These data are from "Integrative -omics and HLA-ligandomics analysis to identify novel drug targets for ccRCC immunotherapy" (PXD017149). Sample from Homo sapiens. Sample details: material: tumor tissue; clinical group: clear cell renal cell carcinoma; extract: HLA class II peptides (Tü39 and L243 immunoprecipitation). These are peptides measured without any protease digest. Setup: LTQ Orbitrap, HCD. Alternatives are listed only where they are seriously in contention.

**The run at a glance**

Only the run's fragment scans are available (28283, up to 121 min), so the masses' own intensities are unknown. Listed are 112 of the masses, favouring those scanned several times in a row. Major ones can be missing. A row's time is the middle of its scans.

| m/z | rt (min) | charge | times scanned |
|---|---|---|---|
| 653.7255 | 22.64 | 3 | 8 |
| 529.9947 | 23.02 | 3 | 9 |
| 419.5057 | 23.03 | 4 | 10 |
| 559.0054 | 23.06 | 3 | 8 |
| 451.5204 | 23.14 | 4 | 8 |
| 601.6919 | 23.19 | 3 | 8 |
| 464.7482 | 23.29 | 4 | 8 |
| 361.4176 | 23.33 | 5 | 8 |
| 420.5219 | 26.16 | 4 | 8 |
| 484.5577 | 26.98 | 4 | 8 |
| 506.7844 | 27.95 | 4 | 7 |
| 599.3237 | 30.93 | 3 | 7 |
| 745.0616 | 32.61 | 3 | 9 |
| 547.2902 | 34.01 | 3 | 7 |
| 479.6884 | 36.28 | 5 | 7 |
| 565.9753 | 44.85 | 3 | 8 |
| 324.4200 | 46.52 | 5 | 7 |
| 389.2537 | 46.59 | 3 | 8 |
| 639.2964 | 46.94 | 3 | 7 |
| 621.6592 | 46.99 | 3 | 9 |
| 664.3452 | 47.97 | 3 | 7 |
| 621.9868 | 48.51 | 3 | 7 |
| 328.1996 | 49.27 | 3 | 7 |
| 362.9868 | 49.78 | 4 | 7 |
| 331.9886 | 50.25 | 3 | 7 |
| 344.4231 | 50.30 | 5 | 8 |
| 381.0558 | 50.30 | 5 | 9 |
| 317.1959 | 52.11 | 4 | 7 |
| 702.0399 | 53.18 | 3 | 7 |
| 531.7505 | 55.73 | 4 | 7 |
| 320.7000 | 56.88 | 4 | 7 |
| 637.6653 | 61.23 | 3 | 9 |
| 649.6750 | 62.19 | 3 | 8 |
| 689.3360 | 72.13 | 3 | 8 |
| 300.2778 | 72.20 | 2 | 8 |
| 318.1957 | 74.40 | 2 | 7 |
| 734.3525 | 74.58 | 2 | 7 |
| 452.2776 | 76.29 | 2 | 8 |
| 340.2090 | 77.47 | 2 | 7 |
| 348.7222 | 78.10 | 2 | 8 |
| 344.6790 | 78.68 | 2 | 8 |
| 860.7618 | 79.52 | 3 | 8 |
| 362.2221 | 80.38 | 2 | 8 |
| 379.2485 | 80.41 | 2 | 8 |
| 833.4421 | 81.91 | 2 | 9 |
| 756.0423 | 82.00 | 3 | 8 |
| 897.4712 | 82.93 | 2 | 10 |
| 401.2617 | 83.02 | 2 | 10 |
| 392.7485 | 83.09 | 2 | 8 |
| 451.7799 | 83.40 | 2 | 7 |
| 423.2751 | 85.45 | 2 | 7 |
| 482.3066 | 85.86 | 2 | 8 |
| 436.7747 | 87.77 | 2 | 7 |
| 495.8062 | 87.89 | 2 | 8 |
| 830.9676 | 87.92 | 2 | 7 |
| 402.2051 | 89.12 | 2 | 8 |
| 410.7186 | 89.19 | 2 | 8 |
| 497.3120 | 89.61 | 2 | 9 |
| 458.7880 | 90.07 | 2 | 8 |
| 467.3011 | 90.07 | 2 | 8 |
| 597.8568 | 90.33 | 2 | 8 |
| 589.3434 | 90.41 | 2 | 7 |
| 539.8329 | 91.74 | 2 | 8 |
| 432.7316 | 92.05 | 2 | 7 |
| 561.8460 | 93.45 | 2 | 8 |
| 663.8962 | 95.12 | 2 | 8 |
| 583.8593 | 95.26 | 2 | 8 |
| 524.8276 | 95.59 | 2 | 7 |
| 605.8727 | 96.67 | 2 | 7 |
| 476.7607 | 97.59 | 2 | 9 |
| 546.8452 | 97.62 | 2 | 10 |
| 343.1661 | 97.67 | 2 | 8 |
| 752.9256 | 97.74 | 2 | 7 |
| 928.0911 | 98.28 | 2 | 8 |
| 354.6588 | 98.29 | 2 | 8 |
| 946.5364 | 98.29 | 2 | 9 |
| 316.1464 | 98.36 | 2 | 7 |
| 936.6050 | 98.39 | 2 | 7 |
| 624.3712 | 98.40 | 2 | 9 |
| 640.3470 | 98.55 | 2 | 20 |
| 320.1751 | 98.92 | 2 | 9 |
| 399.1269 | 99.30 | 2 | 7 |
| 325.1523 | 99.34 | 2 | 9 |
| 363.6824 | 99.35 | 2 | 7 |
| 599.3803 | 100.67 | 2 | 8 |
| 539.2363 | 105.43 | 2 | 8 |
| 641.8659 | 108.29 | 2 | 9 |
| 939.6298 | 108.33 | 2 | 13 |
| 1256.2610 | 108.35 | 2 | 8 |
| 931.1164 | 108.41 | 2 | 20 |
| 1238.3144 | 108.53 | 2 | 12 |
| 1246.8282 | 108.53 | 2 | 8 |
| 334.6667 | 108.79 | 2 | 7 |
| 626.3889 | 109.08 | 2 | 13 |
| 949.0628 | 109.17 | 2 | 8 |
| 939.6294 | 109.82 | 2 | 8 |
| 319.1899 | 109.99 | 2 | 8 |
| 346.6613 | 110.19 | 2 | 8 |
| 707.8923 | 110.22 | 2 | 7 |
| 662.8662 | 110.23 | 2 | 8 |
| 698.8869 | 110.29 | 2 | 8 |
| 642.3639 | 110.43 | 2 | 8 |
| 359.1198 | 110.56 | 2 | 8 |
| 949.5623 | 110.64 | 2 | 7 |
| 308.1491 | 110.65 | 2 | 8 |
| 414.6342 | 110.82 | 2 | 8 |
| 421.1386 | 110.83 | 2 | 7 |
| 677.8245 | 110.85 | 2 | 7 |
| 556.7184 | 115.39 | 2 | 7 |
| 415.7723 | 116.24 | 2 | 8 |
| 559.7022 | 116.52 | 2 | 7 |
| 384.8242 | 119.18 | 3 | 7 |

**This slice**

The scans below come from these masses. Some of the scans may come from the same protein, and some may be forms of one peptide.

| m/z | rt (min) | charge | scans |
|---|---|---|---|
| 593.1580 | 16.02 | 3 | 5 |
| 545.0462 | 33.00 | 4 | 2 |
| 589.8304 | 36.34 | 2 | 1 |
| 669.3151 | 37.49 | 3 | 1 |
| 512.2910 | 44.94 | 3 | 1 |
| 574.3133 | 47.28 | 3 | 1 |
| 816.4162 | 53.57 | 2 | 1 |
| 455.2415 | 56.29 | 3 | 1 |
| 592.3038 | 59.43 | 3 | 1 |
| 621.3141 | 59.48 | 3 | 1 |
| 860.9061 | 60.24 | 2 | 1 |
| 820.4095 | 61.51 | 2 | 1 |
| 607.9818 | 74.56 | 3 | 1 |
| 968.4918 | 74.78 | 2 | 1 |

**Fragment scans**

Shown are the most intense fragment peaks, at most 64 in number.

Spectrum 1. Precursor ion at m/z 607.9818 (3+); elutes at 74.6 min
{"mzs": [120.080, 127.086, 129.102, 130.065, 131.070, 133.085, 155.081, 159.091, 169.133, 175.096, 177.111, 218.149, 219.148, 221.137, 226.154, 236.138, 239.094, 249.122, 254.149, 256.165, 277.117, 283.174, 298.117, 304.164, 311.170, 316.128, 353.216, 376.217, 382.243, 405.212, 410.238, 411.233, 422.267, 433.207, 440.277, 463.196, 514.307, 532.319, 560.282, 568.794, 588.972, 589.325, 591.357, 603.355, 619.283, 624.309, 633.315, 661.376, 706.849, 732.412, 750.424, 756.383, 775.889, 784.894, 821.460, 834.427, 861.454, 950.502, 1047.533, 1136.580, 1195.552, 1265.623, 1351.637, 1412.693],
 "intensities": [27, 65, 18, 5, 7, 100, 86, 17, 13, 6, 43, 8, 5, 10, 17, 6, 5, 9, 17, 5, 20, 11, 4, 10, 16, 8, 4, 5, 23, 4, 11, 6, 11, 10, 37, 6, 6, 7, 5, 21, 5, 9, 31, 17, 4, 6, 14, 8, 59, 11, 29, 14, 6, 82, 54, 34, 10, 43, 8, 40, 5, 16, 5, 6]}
Labelled peaks:
ion	m/z
y2 +KA	218.149
y4 +GT	376.217
y5 +R	532.319
y6 +A	603.355
y7 +F	750.424
y8 +A	821.460
y8++	411.233
y9 +E	950.502
y10 +W	1136.580
y10++	568.794
y11 +E	1265.623
y11++	633.315
y12 +F	1412.693
y12++	706.849
y13++ +V	756.383
y14++ +G	784.894
y15++ +V	834.427
y16+++ +P	588.972
b2 +GP	155.081
b3 +V	254.149
b4 +G	311.170
b5 +V	410.238
y5-H2O	514.307
y7-H2O	732.412
y10-NH3++	560.282
y11-H2O++	624.309
y14-H2O++	775.889
b3-H2O	236.138
a2	127.086
a3	226.154
a4	283.174
a5	382.243
int. FE-CO	249.122
int. VGV	256.165
int. FE	277.117
int. EW-H2O	298.117
int. GVF	304.164
int. EW	316.128
int. PVGV	353.216
int. GVFE	433.207
int. FEW	463.196
F immonium	120.080
W immonium	159.091
Interpretation: GPVGVFEWEAFARGTKA, near certain, 99%
Protein: Phosphoglycerate kinase 1 (PGK1, P00558)

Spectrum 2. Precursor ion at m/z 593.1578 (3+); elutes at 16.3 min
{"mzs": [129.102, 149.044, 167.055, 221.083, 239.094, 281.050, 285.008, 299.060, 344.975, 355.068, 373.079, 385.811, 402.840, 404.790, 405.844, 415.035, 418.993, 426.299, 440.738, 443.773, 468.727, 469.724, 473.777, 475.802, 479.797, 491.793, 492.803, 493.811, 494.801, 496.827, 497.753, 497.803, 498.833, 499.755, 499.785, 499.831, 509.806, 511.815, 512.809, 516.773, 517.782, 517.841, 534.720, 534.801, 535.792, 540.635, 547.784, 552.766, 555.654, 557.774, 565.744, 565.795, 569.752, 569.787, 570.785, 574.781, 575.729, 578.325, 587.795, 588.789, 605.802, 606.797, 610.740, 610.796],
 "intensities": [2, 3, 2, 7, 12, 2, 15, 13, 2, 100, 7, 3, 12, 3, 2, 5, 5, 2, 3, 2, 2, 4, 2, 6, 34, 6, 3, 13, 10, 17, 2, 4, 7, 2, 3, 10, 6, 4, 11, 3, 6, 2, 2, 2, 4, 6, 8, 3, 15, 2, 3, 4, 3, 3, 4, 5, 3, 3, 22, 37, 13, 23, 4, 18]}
Labelled peaks: none
Interpretation: not identified

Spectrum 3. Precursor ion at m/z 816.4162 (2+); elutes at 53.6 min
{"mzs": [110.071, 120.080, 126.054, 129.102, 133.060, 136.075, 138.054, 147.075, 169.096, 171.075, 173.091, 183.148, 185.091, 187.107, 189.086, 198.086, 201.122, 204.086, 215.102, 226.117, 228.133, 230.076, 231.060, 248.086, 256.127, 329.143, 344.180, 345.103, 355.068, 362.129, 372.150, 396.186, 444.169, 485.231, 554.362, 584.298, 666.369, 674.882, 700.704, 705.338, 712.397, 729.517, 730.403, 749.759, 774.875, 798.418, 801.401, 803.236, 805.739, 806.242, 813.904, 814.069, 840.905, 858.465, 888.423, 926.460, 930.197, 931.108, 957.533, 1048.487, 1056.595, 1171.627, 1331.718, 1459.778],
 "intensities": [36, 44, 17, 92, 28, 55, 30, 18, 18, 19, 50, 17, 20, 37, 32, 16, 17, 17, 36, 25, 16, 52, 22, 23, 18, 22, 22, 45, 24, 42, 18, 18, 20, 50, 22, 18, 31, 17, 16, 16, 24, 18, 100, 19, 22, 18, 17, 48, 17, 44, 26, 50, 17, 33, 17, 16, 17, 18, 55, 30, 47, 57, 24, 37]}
Labelled peaks:
ion	m/z
y1 +N	133.060
y2 +D	248.086
y3 +N	362.129
b2 +ST	189.086
b7	730.403
b8 +Q	858.465
b9 +V	957.533
b10 +V	1056.595
b11 +D	1171.627
y2-H2O	230.076
y2-NH3	231.060
y3-NH3	345.103
y4-NH3	444.169
b2-H2O	171.075
b4-H2O	372.150
b5-H2O	485.231
b7-H2O	712.397
int. DVN	329.143
Interpretation: STNSLKVQVVDVNDN, near certain, 99%
Protein: Protocadherin-1 (PCDH1, Q08174)

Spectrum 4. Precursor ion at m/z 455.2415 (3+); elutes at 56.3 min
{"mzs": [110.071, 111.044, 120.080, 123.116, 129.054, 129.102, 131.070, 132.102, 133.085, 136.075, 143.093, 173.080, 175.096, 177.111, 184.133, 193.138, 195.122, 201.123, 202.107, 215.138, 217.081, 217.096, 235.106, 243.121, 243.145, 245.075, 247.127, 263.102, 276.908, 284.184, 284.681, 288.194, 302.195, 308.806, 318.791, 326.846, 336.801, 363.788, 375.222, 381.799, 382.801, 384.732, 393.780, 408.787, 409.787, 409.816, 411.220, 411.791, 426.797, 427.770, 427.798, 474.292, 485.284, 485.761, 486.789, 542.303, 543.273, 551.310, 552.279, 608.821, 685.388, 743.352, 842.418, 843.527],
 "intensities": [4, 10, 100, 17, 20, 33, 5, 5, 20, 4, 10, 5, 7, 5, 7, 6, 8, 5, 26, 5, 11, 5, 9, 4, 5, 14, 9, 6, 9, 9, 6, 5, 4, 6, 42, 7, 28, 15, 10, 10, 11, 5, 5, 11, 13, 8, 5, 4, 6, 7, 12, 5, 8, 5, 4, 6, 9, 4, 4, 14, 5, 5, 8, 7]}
Labelled peaks:
ion	m/z
y1 +L	132.102
y2 +D	247.127
y3 +K	375.222
y4 +V	474.292
y8	843.527
y9++ +E	486.789
y10++ +E	551.310
y11++ +D	608.821
b2 +FD	263.102
y10-H2O++	542.303
a2	235.106
F immonium	120.080
Interpretation: FDEEGAKIVKDL, near certain, 99%
Protein: Phosphoglycerate kinase 1 (PGK1, P00558) (or a close relative)

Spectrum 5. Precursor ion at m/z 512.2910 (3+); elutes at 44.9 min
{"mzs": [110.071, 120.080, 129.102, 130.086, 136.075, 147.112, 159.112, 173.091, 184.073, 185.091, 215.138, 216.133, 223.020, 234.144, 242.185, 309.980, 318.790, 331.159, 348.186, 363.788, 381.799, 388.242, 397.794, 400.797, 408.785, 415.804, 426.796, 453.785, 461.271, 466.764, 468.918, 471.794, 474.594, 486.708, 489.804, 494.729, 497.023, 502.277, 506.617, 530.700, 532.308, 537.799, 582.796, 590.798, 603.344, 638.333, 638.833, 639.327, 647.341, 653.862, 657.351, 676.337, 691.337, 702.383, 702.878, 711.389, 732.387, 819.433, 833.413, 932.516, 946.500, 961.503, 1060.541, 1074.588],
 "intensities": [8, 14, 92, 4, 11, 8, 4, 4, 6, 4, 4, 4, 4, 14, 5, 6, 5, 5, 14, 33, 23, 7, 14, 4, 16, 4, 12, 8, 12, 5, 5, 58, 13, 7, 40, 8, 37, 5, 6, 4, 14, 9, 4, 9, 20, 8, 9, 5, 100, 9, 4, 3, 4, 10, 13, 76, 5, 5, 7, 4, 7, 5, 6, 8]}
Labelled peaks:
ion	m/z
y1 +K	147.112
y2 +S	234.144
y3 +N	348.186
y4 +L	461.271
y5 +A	532.308
y6 +A	603.344
y7 +E	732.387
y10++ +REY	590.798
y11++ +L	647.341
y12++ +K	711.389
y12+++	474.594
b2 +IK	242.185
b7	932.516
b7++	466.764
b8++ +A	502.277
b9 +A	1074.588
b9++	537.799
y1-H2O	129.102
y1-NH3	130.086
y2-H2O	216.133
y3-NH3	331.159
y11-H2O++	638.333
y11-NH3++	638.833
y12-H2O++	702.383
y12-NH3++	702.878
precursor-NH3+++	506.617
Y immonium	136.075
Interpretation: IKLREYEAALNSK, near certain, 99%
Protein: Lamin-B1 (LMNB1, P20700)

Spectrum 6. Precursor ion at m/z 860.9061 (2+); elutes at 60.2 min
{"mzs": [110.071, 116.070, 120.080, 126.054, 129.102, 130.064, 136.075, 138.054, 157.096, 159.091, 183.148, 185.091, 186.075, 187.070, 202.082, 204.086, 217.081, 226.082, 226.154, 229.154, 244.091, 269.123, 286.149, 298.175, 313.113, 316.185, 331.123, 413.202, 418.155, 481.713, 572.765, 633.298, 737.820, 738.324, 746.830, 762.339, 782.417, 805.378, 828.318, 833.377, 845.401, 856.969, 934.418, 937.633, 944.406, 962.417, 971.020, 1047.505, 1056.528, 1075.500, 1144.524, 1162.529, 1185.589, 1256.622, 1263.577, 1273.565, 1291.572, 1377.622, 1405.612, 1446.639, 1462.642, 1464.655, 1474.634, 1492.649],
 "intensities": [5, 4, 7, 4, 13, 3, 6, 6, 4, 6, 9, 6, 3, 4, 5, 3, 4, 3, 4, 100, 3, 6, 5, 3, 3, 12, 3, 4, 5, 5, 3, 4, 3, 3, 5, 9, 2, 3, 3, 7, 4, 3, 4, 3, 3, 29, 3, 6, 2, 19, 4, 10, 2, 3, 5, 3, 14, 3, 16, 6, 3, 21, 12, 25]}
Labelled peaks:
ion	m/z
y2 +PI	229.154
y3 +S	316.185
b2 +ER	286.149
b5 +PSY	633.298
b6 +E	762.339
b7 +A	833.377
b8 +E	962.417
b8++	481.713
b9 +L	1075.500
b10 +S	1162.529
b11 +E	1291.572
b12 +N	1405.612
b13 +S	1492.649
b13++	746.830
y3-H2O	298.175
y4-NH3	413.202
b2-NH3	269.123
b8-H2O	944.406
b10-H2O	1144.524
b10-H2O++	572.765
b11-H2O	1273.565
b13-H2O	1474.634
b13-H2O++	737.820
a7	805.378
a8	934.418
a9	1047.505
a11	1263.577
a12	1377.622
a13	1464.655
int. PS-CO	157.096
int. PS	185.091
int. NS	202.082
int. SE	217.081
int. EN-H2O	226.082
int. EN	244.091
int. SEN-H2O	313.113
int. SEN	331.123
int. SENS	418.155
Y immonium	136.075
b13-H2O++ 13C	738.324
Interpretation: ERPSYEAELSENSPI, near certain, 99%
Protein: Protocadherin-1 (PCDH1, Q08174)

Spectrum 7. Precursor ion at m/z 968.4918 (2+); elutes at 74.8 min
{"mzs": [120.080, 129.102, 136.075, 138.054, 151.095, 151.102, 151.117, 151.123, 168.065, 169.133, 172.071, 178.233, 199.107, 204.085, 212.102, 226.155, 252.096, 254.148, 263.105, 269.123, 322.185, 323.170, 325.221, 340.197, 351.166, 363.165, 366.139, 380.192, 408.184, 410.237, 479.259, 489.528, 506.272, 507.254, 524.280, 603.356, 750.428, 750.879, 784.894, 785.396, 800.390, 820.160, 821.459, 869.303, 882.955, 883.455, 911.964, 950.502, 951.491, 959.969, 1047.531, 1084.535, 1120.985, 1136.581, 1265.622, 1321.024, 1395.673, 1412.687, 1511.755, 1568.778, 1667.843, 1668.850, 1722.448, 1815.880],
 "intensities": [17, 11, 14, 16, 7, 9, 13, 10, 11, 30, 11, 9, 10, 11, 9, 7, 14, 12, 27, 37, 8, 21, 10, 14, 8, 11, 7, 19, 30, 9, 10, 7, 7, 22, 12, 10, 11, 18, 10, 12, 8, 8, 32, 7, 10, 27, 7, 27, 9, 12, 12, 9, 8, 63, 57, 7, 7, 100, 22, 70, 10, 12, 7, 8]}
Against scan 1, this peptide measures about 114.05 Da heavier. The peaks in common include scan 1's y6, y7, y8, y9, y10, y11, y12 and y14++. Moved by the same mass: that scan's b2 to 269.123 (b3 here), b5 to 524.280 (b6 here).
Labelled peaks:
ion	m/z
y6	603.356
y7 +F	750.428
y8 +A	821.459
y9 +E	950.502
y10 +W	1136.581
y11 +E	1265.622
y12 +F	1412.687
y13 +V	1511.755
y14 +G	1568.778
y14++	784.894
y15 +V	1667.843
y16++ +P	882.955
b2 +NG	172.071
b3 +P	269.123
b6 +VGV	524.280
b8 +FE	800.390
y12-NH3	1395.673
b3-NH3	252.096
b4-NH3	351.166
b5-NH3	408.184
b6-H2O	506.272
b6-NH3	507.254
precursor-NH3++	959.969
int. GPV	254.148
F immonium	120.080
y14++ 13C	785.396
y15 13C	1668.850
Interpretation: NGPVGVFEWEAFARGTKA, near certain, 99%
Protein: Phosphoglycerate kinase 1 (PGK1, P00558)

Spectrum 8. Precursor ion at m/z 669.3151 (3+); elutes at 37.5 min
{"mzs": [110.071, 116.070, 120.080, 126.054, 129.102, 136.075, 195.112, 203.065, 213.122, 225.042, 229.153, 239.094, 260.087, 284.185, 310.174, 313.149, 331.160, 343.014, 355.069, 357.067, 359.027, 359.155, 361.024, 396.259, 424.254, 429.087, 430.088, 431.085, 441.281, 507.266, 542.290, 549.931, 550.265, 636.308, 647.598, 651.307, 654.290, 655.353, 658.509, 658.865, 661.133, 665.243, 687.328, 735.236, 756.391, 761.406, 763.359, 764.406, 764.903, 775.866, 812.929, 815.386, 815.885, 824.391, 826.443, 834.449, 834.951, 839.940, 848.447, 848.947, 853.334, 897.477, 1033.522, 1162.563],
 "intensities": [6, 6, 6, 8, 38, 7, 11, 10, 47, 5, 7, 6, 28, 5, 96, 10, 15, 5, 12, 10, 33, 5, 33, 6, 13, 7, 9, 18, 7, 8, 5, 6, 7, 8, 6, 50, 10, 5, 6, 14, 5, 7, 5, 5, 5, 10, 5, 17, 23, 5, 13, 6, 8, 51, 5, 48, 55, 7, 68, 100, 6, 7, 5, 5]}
Labelled peaks:
ion	m/z
y7	763.359
y10 +AAK	1033.522
y11 +E	1162.563
y15++	775.866
y16++ +P	824.391
b2 +SD	203.065
b3 +G	260.087
b4 +V	359.155
y1-H2O	129.102
y16-NH3++	815.885
a4	331.160
Interpretation: SDGVPSDSVEAAKNASNTEK, very likely, 90%
Protein: Nucleosome assembly protein 1-like 4 (NAP1L4, Q99733)

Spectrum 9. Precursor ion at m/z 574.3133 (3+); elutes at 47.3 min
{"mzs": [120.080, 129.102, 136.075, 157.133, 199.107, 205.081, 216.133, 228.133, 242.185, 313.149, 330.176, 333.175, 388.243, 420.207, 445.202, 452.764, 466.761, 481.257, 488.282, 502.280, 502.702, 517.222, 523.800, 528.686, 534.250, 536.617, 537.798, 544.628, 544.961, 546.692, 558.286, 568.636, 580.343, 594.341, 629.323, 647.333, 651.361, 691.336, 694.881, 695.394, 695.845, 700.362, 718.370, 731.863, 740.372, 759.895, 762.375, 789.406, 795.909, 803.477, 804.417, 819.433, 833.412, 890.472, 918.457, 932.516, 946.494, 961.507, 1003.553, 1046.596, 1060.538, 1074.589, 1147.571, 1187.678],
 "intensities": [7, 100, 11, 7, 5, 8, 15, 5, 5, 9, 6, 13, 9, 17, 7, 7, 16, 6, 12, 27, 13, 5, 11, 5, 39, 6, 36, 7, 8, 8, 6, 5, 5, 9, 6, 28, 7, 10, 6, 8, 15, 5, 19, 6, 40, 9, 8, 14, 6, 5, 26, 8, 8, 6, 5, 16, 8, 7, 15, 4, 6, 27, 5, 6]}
Compared with scan 5, this peptide measures about 186.07 Da heavier. Recurring here: scan 5's b2, b7, b7++, b8++, b9 and b9++. Shifted by that mass: scan 5's y1 to 333.175 (y3 here), y2 to 420.207 (y4 here), y3 to 534.250 (y5 here), y4 to 647.333 (y6 here), y5 to 718.370 (y7 here).
Labelled peaks:
ion	m/z
y2 +DA	205.081
y3 +K	333.175
y4 +S	420.207
y5 +N	534.250
y6 +L	647.333
y7 +A	718.370
y8 +A	789.406
y9 +E	918.457
y13++	740.372
y14++ +K	804.417
y14+++	536.617
b2 +IK	242.185
b6	803.477
b7 +E	932.516
b7++	466.761
b8 +A	1003.553
b8++	502.280
b9 +A	1074.589
b9++	537.798
b10 +L	1187.678
b10++	594.341
b11++ +N	651.361
b12++ +S	694.881
y5-NH3	517.222
y6-H2O	629.323
y7-H2O	700.362
y13-NH3++	731.863
y14-NH3++	795.909
a9	1046.596
precursor-NH3+++	568.636
int. SK	216.133
int. LN	228.133
int. NSK	330.176
int. NSKD	445.202
Y immonium	136.075
Interpretation: IKLREYEAALNSKDA, near certain, 99%
Protein: Lamin-B1 (LMNB1, P20700)

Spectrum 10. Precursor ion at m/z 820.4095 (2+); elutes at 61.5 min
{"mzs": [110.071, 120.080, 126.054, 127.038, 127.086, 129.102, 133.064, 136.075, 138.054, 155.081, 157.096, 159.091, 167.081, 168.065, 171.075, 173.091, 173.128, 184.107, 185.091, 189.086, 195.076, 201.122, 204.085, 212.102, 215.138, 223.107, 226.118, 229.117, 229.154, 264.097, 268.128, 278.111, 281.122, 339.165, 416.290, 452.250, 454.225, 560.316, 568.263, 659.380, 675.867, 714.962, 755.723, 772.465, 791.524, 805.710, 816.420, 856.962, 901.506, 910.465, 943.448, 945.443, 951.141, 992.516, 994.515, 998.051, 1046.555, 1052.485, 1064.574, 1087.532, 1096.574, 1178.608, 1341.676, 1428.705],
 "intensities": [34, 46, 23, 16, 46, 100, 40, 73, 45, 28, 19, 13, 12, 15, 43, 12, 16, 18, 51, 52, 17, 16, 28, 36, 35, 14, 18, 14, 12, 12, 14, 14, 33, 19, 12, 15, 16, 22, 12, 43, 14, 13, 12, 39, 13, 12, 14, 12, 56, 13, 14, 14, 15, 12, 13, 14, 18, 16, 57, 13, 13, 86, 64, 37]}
Labelled peaks:
ion	m/z
y5	560.316
y6 +V	659.380
y7 +I	772.465
y8 +E	901.506
y9 +Y	1064.574
y10 +N	1178.608
y11 +Y	1341.676
y12 +S	1428.705
b2 +NP	212.102
y2-H2O	201.122
y9-H2O	1046.555
b2-NH3	195.076
b3-H2O	281.122
a2	184.107
Y immonium	136.075
Interpretation: NPSYNYEIVNRASL, near certain, 99%
Protein: Cytoplasmic dynein 1 heavy chain 1 (DYNC1H1, Q14204)

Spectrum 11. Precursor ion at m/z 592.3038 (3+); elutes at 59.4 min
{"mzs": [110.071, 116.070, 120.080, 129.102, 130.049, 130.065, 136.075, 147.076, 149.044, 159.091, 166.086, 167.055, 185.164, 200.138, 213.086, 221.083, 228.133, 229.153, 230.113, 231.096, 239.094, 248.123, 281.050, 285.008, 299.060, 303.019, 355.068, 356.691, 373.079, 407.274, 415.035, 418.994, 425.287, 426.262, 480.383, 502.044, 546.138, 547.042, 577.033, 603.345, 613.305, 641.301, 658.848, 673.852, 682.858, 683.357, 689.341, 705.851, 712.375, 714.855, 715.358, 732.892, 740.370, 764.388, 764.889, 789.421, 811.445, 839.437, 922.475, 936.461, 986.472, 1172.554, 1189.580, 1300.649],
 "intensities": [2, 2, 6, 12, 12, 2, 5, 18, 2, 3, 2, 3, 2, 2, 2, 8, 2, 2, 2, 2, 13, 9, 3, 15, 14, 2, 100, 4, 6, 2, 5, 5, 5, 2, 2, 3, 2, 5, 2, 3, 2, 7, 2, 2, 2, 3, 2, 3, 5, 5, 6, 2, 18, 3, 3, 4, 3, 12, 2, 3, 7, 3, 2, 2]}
Labelled peaks:
ion	m/z
y1 +Q	147.076
y2 +T	248.123
y5 +KQV	603.345
y6 +W	789.421
y7 +M[+15.9949]	936.461
b5	641.301
b6 +V	740.370
b7 +V	839.437
b8 +M[+15.9949]	986.472
b9 +W	1172.554
b10 +K	1300.649
b11++ +Q	714.855
b12++ +V	764.388
y1-NH3	130.049
y2-H2O	230.113
y2-NH3	231.096
b8-CH4SO	922.475
b11-H2O++	705.851
a5	613.305
a6	712.375
a7	811.445
F immonium	120.080
Y immonium	136.075
W immonium	159.091
b11++ 13C	715.358
b12++ 13C	764.889
Interpretation: SSRFYVVM[+15.9949]WKQVTQ, near certain, 99%
Protein: Thrombospondin-1 (THBS1, P07996) (or a close relative)

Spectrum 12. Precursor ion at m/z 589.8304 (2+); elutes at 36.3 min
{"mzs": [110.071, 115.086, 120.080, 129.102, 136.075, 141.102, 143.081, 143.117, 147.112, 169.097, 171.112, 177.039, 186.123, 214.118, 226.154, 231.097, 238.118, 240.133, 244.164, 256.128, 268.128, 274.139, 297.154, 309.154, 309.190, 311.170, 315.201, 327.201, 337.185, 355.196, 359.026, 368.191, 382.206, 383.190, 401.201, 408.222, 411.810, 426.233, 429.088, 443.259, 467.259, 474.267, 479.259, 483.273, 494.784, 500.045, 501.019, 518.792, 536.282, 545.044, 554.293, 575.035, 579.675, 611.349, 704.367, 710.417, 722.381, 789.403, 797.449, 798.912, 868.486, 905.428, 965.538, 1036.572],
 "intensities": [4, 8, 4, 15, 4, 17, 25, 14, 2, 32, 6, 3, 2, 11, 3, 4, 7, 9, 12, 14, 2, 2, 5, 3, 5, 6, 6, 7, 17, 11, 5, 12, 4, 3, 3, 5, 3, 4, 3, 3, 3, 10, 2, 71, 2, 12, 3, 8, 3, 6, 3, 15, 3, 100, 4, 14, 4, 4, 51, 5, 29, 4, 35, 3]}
Labelled peaks:
ion	m/z
y1 +K	147.112
y2 +P	244.164
y3 +A	315.201
y4 +Q	443.259
y6 +PA	611.349
y7 +V	710.417
y8 +S	797.449
y9 +A	868.486
y10 +P	965.538
y10++	483.273
y11 +A	1036.572
y11++	518.792
b2 +AA	143.081
b3 +A	214.118
b4 +P	311.170
b5 +A	382.206
y1-H2O	129.102
y2-H2O	226.154
y4-NH3	426.233
y10-H2O++	474.267
a2	115.086
a3	186.123
int. AP-CO	141.102
int. AP	169.097
int. PAS-H2O	238.118
int. AAP	240.133
int. PAS	256.128
int. PAQ	297.154
int. PASV	355.196
int. PAQA	368.191
Interpretation: AAAPASVPAQAPK, near certain, 99%
Protein: Large ribosomal subunit protein eL29 (RPL29, P47914)

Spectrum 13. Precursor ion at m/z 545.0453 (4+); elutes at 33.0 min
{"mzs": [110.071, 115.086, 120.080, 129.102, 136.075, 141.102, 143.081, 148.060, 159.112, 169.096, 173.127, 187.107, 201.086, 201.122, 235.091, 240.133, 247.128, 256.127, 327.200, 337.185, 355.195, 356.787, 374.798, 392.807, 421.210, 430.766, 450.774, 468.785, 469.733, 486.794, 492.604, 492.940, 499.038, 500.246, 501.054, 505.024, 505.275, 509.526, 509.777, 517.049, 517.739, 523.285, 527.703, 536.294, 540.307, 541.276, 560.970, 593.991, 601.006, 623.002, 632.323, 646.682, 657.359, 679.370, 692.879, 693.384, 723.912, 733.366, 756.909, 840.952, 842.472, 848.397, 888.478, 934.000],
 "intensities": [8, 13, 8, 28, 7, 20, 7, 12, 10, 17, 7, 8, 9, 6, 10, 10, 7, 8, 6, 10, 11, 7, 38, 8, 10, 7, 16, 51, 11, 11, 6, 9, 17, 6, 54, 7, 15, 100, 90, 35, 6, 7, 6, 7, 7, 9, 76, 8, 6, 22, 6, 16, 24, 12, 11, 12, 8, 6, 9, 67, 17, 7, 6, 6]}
Labelled peaks:
ion	m/z
y1 +E	148.060
y2 +S	235.091
y6	632.323
y12++	657.359
y13++ +A	692.879
y14++ +Q	756.909
y16++ +PA	840.952
y16+++	560.970
y17+++ +V	593.991
y18++ +S	934.000
y18+++	623.002
y19+++ +A	646.682
y20++++ +P	509.526
b2 +AA	143.081
b3 +P	240.133
b12-H2O++	536.294
a2	115.086
int. PAS	256.127
int. PTK	327.200
int. PASV	355.195
int. PASVPA	523.285
y20++++ 13C	509.777
y13++ 13C	693.384
Interpretation: AAPASVPAQAPKRTQAPTKASE, near certain, 99%
Protein: Large ribosomal subunit protein eL29 (RPL29, P47914)

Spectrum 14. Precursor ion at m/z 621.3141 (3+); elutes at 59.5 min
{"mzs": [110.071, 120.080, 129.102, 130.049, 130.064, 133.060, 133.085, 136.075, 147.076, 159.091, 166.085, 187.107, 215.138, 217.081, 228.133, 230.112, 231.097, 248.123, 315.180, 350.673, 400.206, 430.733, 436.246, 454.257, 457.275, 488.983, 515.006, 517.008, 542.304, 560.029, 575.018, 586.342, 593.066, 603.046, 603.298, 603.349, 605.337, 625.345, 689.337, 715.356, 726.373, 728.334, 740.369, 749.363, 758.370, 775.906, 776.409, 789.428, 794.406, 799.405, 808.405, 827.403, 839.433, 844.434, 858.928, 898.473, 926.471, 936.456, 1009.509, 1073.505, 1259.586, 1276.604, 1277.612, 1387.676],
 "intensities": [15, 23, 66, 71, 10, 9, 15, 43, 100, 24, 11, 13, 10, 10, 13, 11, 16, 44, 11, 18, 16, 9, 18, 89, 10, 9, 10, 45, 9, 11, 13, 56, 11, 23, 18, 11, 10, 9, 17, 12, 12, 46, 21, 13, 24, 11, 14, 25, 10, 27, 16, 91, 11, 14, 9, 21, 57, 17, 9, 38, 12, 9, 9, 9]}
Against scan 11, the neutral mass is about 87.03 Da heavier. Recurring here: scan 11's y1, y2, y5, y6 and y7. Shifted by that mass: scan 11's b5 to 728.334 (b6 here), b6 to 827.403 (b7 here), b7 to 926.471 (b8 here), b8 to 1073.505 (b9 here), b9 to 1259.586 (b10 here).
Labelled peaks:
ion	m/z
y1 +Q	147.076
y2 +T	248.123
y5 +KQV	603.349
y6 +W	789.428
y7 +M[+15.9949]	936.456
y13++	844.434
b6	728.334
b7 +V	827.403
b8 +V	926.471
b9 +M[+15.9949]	1073.505
b10 +W	1259.586
b11 +K	1387.676
b12++ +Q	758.370
y1-NH3	130.049
y2-H2O	230.112
y2-NH3	231.097
b9-CH4SO	1009.509
b12-H2O++	749.363
a7	799.405
a8	898.473
int. QV	228.133
int. WK	315.180
int. KQVT	457.275
int. WKQV	542.304
F immonium	120.080
Y immonium	136.075
W immonium	159.091
Interpretation: SSSRFYVVM[+15.9949]WKQVTQ, near certain, 99%
Protein: Thrombospondin-1 (THBS1, P07996) (or a close relative)

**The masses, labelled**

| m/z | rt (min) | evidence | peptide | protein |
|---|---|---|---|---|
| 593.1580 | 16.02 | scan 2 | not assigned | - |
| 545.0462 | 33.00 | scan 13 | AAPASVPAQAPKRTQAPTKASE | RPL29 |
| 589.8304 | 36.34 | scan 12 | AAAPASVPAQAPK | RPL29 |
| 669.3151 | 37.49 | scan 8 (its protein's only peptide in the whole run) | SDGVPSDSVEAAKNASNTEK | NAP1L4 (rests on one peptide) |
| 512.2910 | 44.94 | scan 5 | IKLREYEAALNSK | LMNB1 |
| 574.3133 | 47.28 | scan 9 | IKLREYEAALNSKDA | LMNB1 |
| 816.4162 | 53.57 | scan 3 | STNSLKVQVVDVNDN | PCDH1 |
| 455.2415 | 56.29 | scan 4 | FDEEGAKIVKDL | PGK1 (or a close relative) |
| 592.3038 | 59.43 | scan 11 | SSRFYVVM[+15.9949]WKQVTQ | THBS1 (or a close relative) |
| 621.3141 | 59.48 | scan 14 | SSSRFYVVM[+15.9949]WKQVTQ | THBS1 (or a close relative) |
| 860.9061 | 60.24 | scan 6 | ERPSYEAELSENSPI | PCDH1 |
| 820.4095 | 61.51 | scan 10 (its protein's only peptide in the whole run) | NPSYNYEIVNRASL | DYNC1H1 (rests on one peptide) |
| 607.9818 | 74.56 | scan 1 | GPVGVFEWEAFARGTKA | PGK1 |
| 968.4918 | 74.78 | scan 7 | NGPVGVFEWEAFARGTKA | PGK1 |

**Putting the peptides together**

- Scans 1, 4 and 7: 3 peptides of Phosphoglycerate kinase 1 (PGK1, P00558). These scans cover residues 258-269 and 337-354 of its 417 residues. 1 of the peptides could also come from a close relative.
- Scans 3 and 6: 2 peptides of Protocadherin-1 (PCDH1, Q08174). These scans cover residues 281-295 and 488-502 of its 1060 residues.
- Scans 5 and 9: 2 peptides of Lamin-B1 (LMNB1, P20700). These scans cover residues 133-147 of its 586 residues.
- Scans 11 and 14: 2 peptides of Thrombospondin-1 (THBS1, P07996). These scans cover residues 1031-1045 of its 1170 residues. Each could also come from a close relative.
- Scans 12 and 13: 2 peptides of Large ribosomal subunit protein eL29 (RPL29, P47914). These scans cover residues 137-159 of its 159 residues.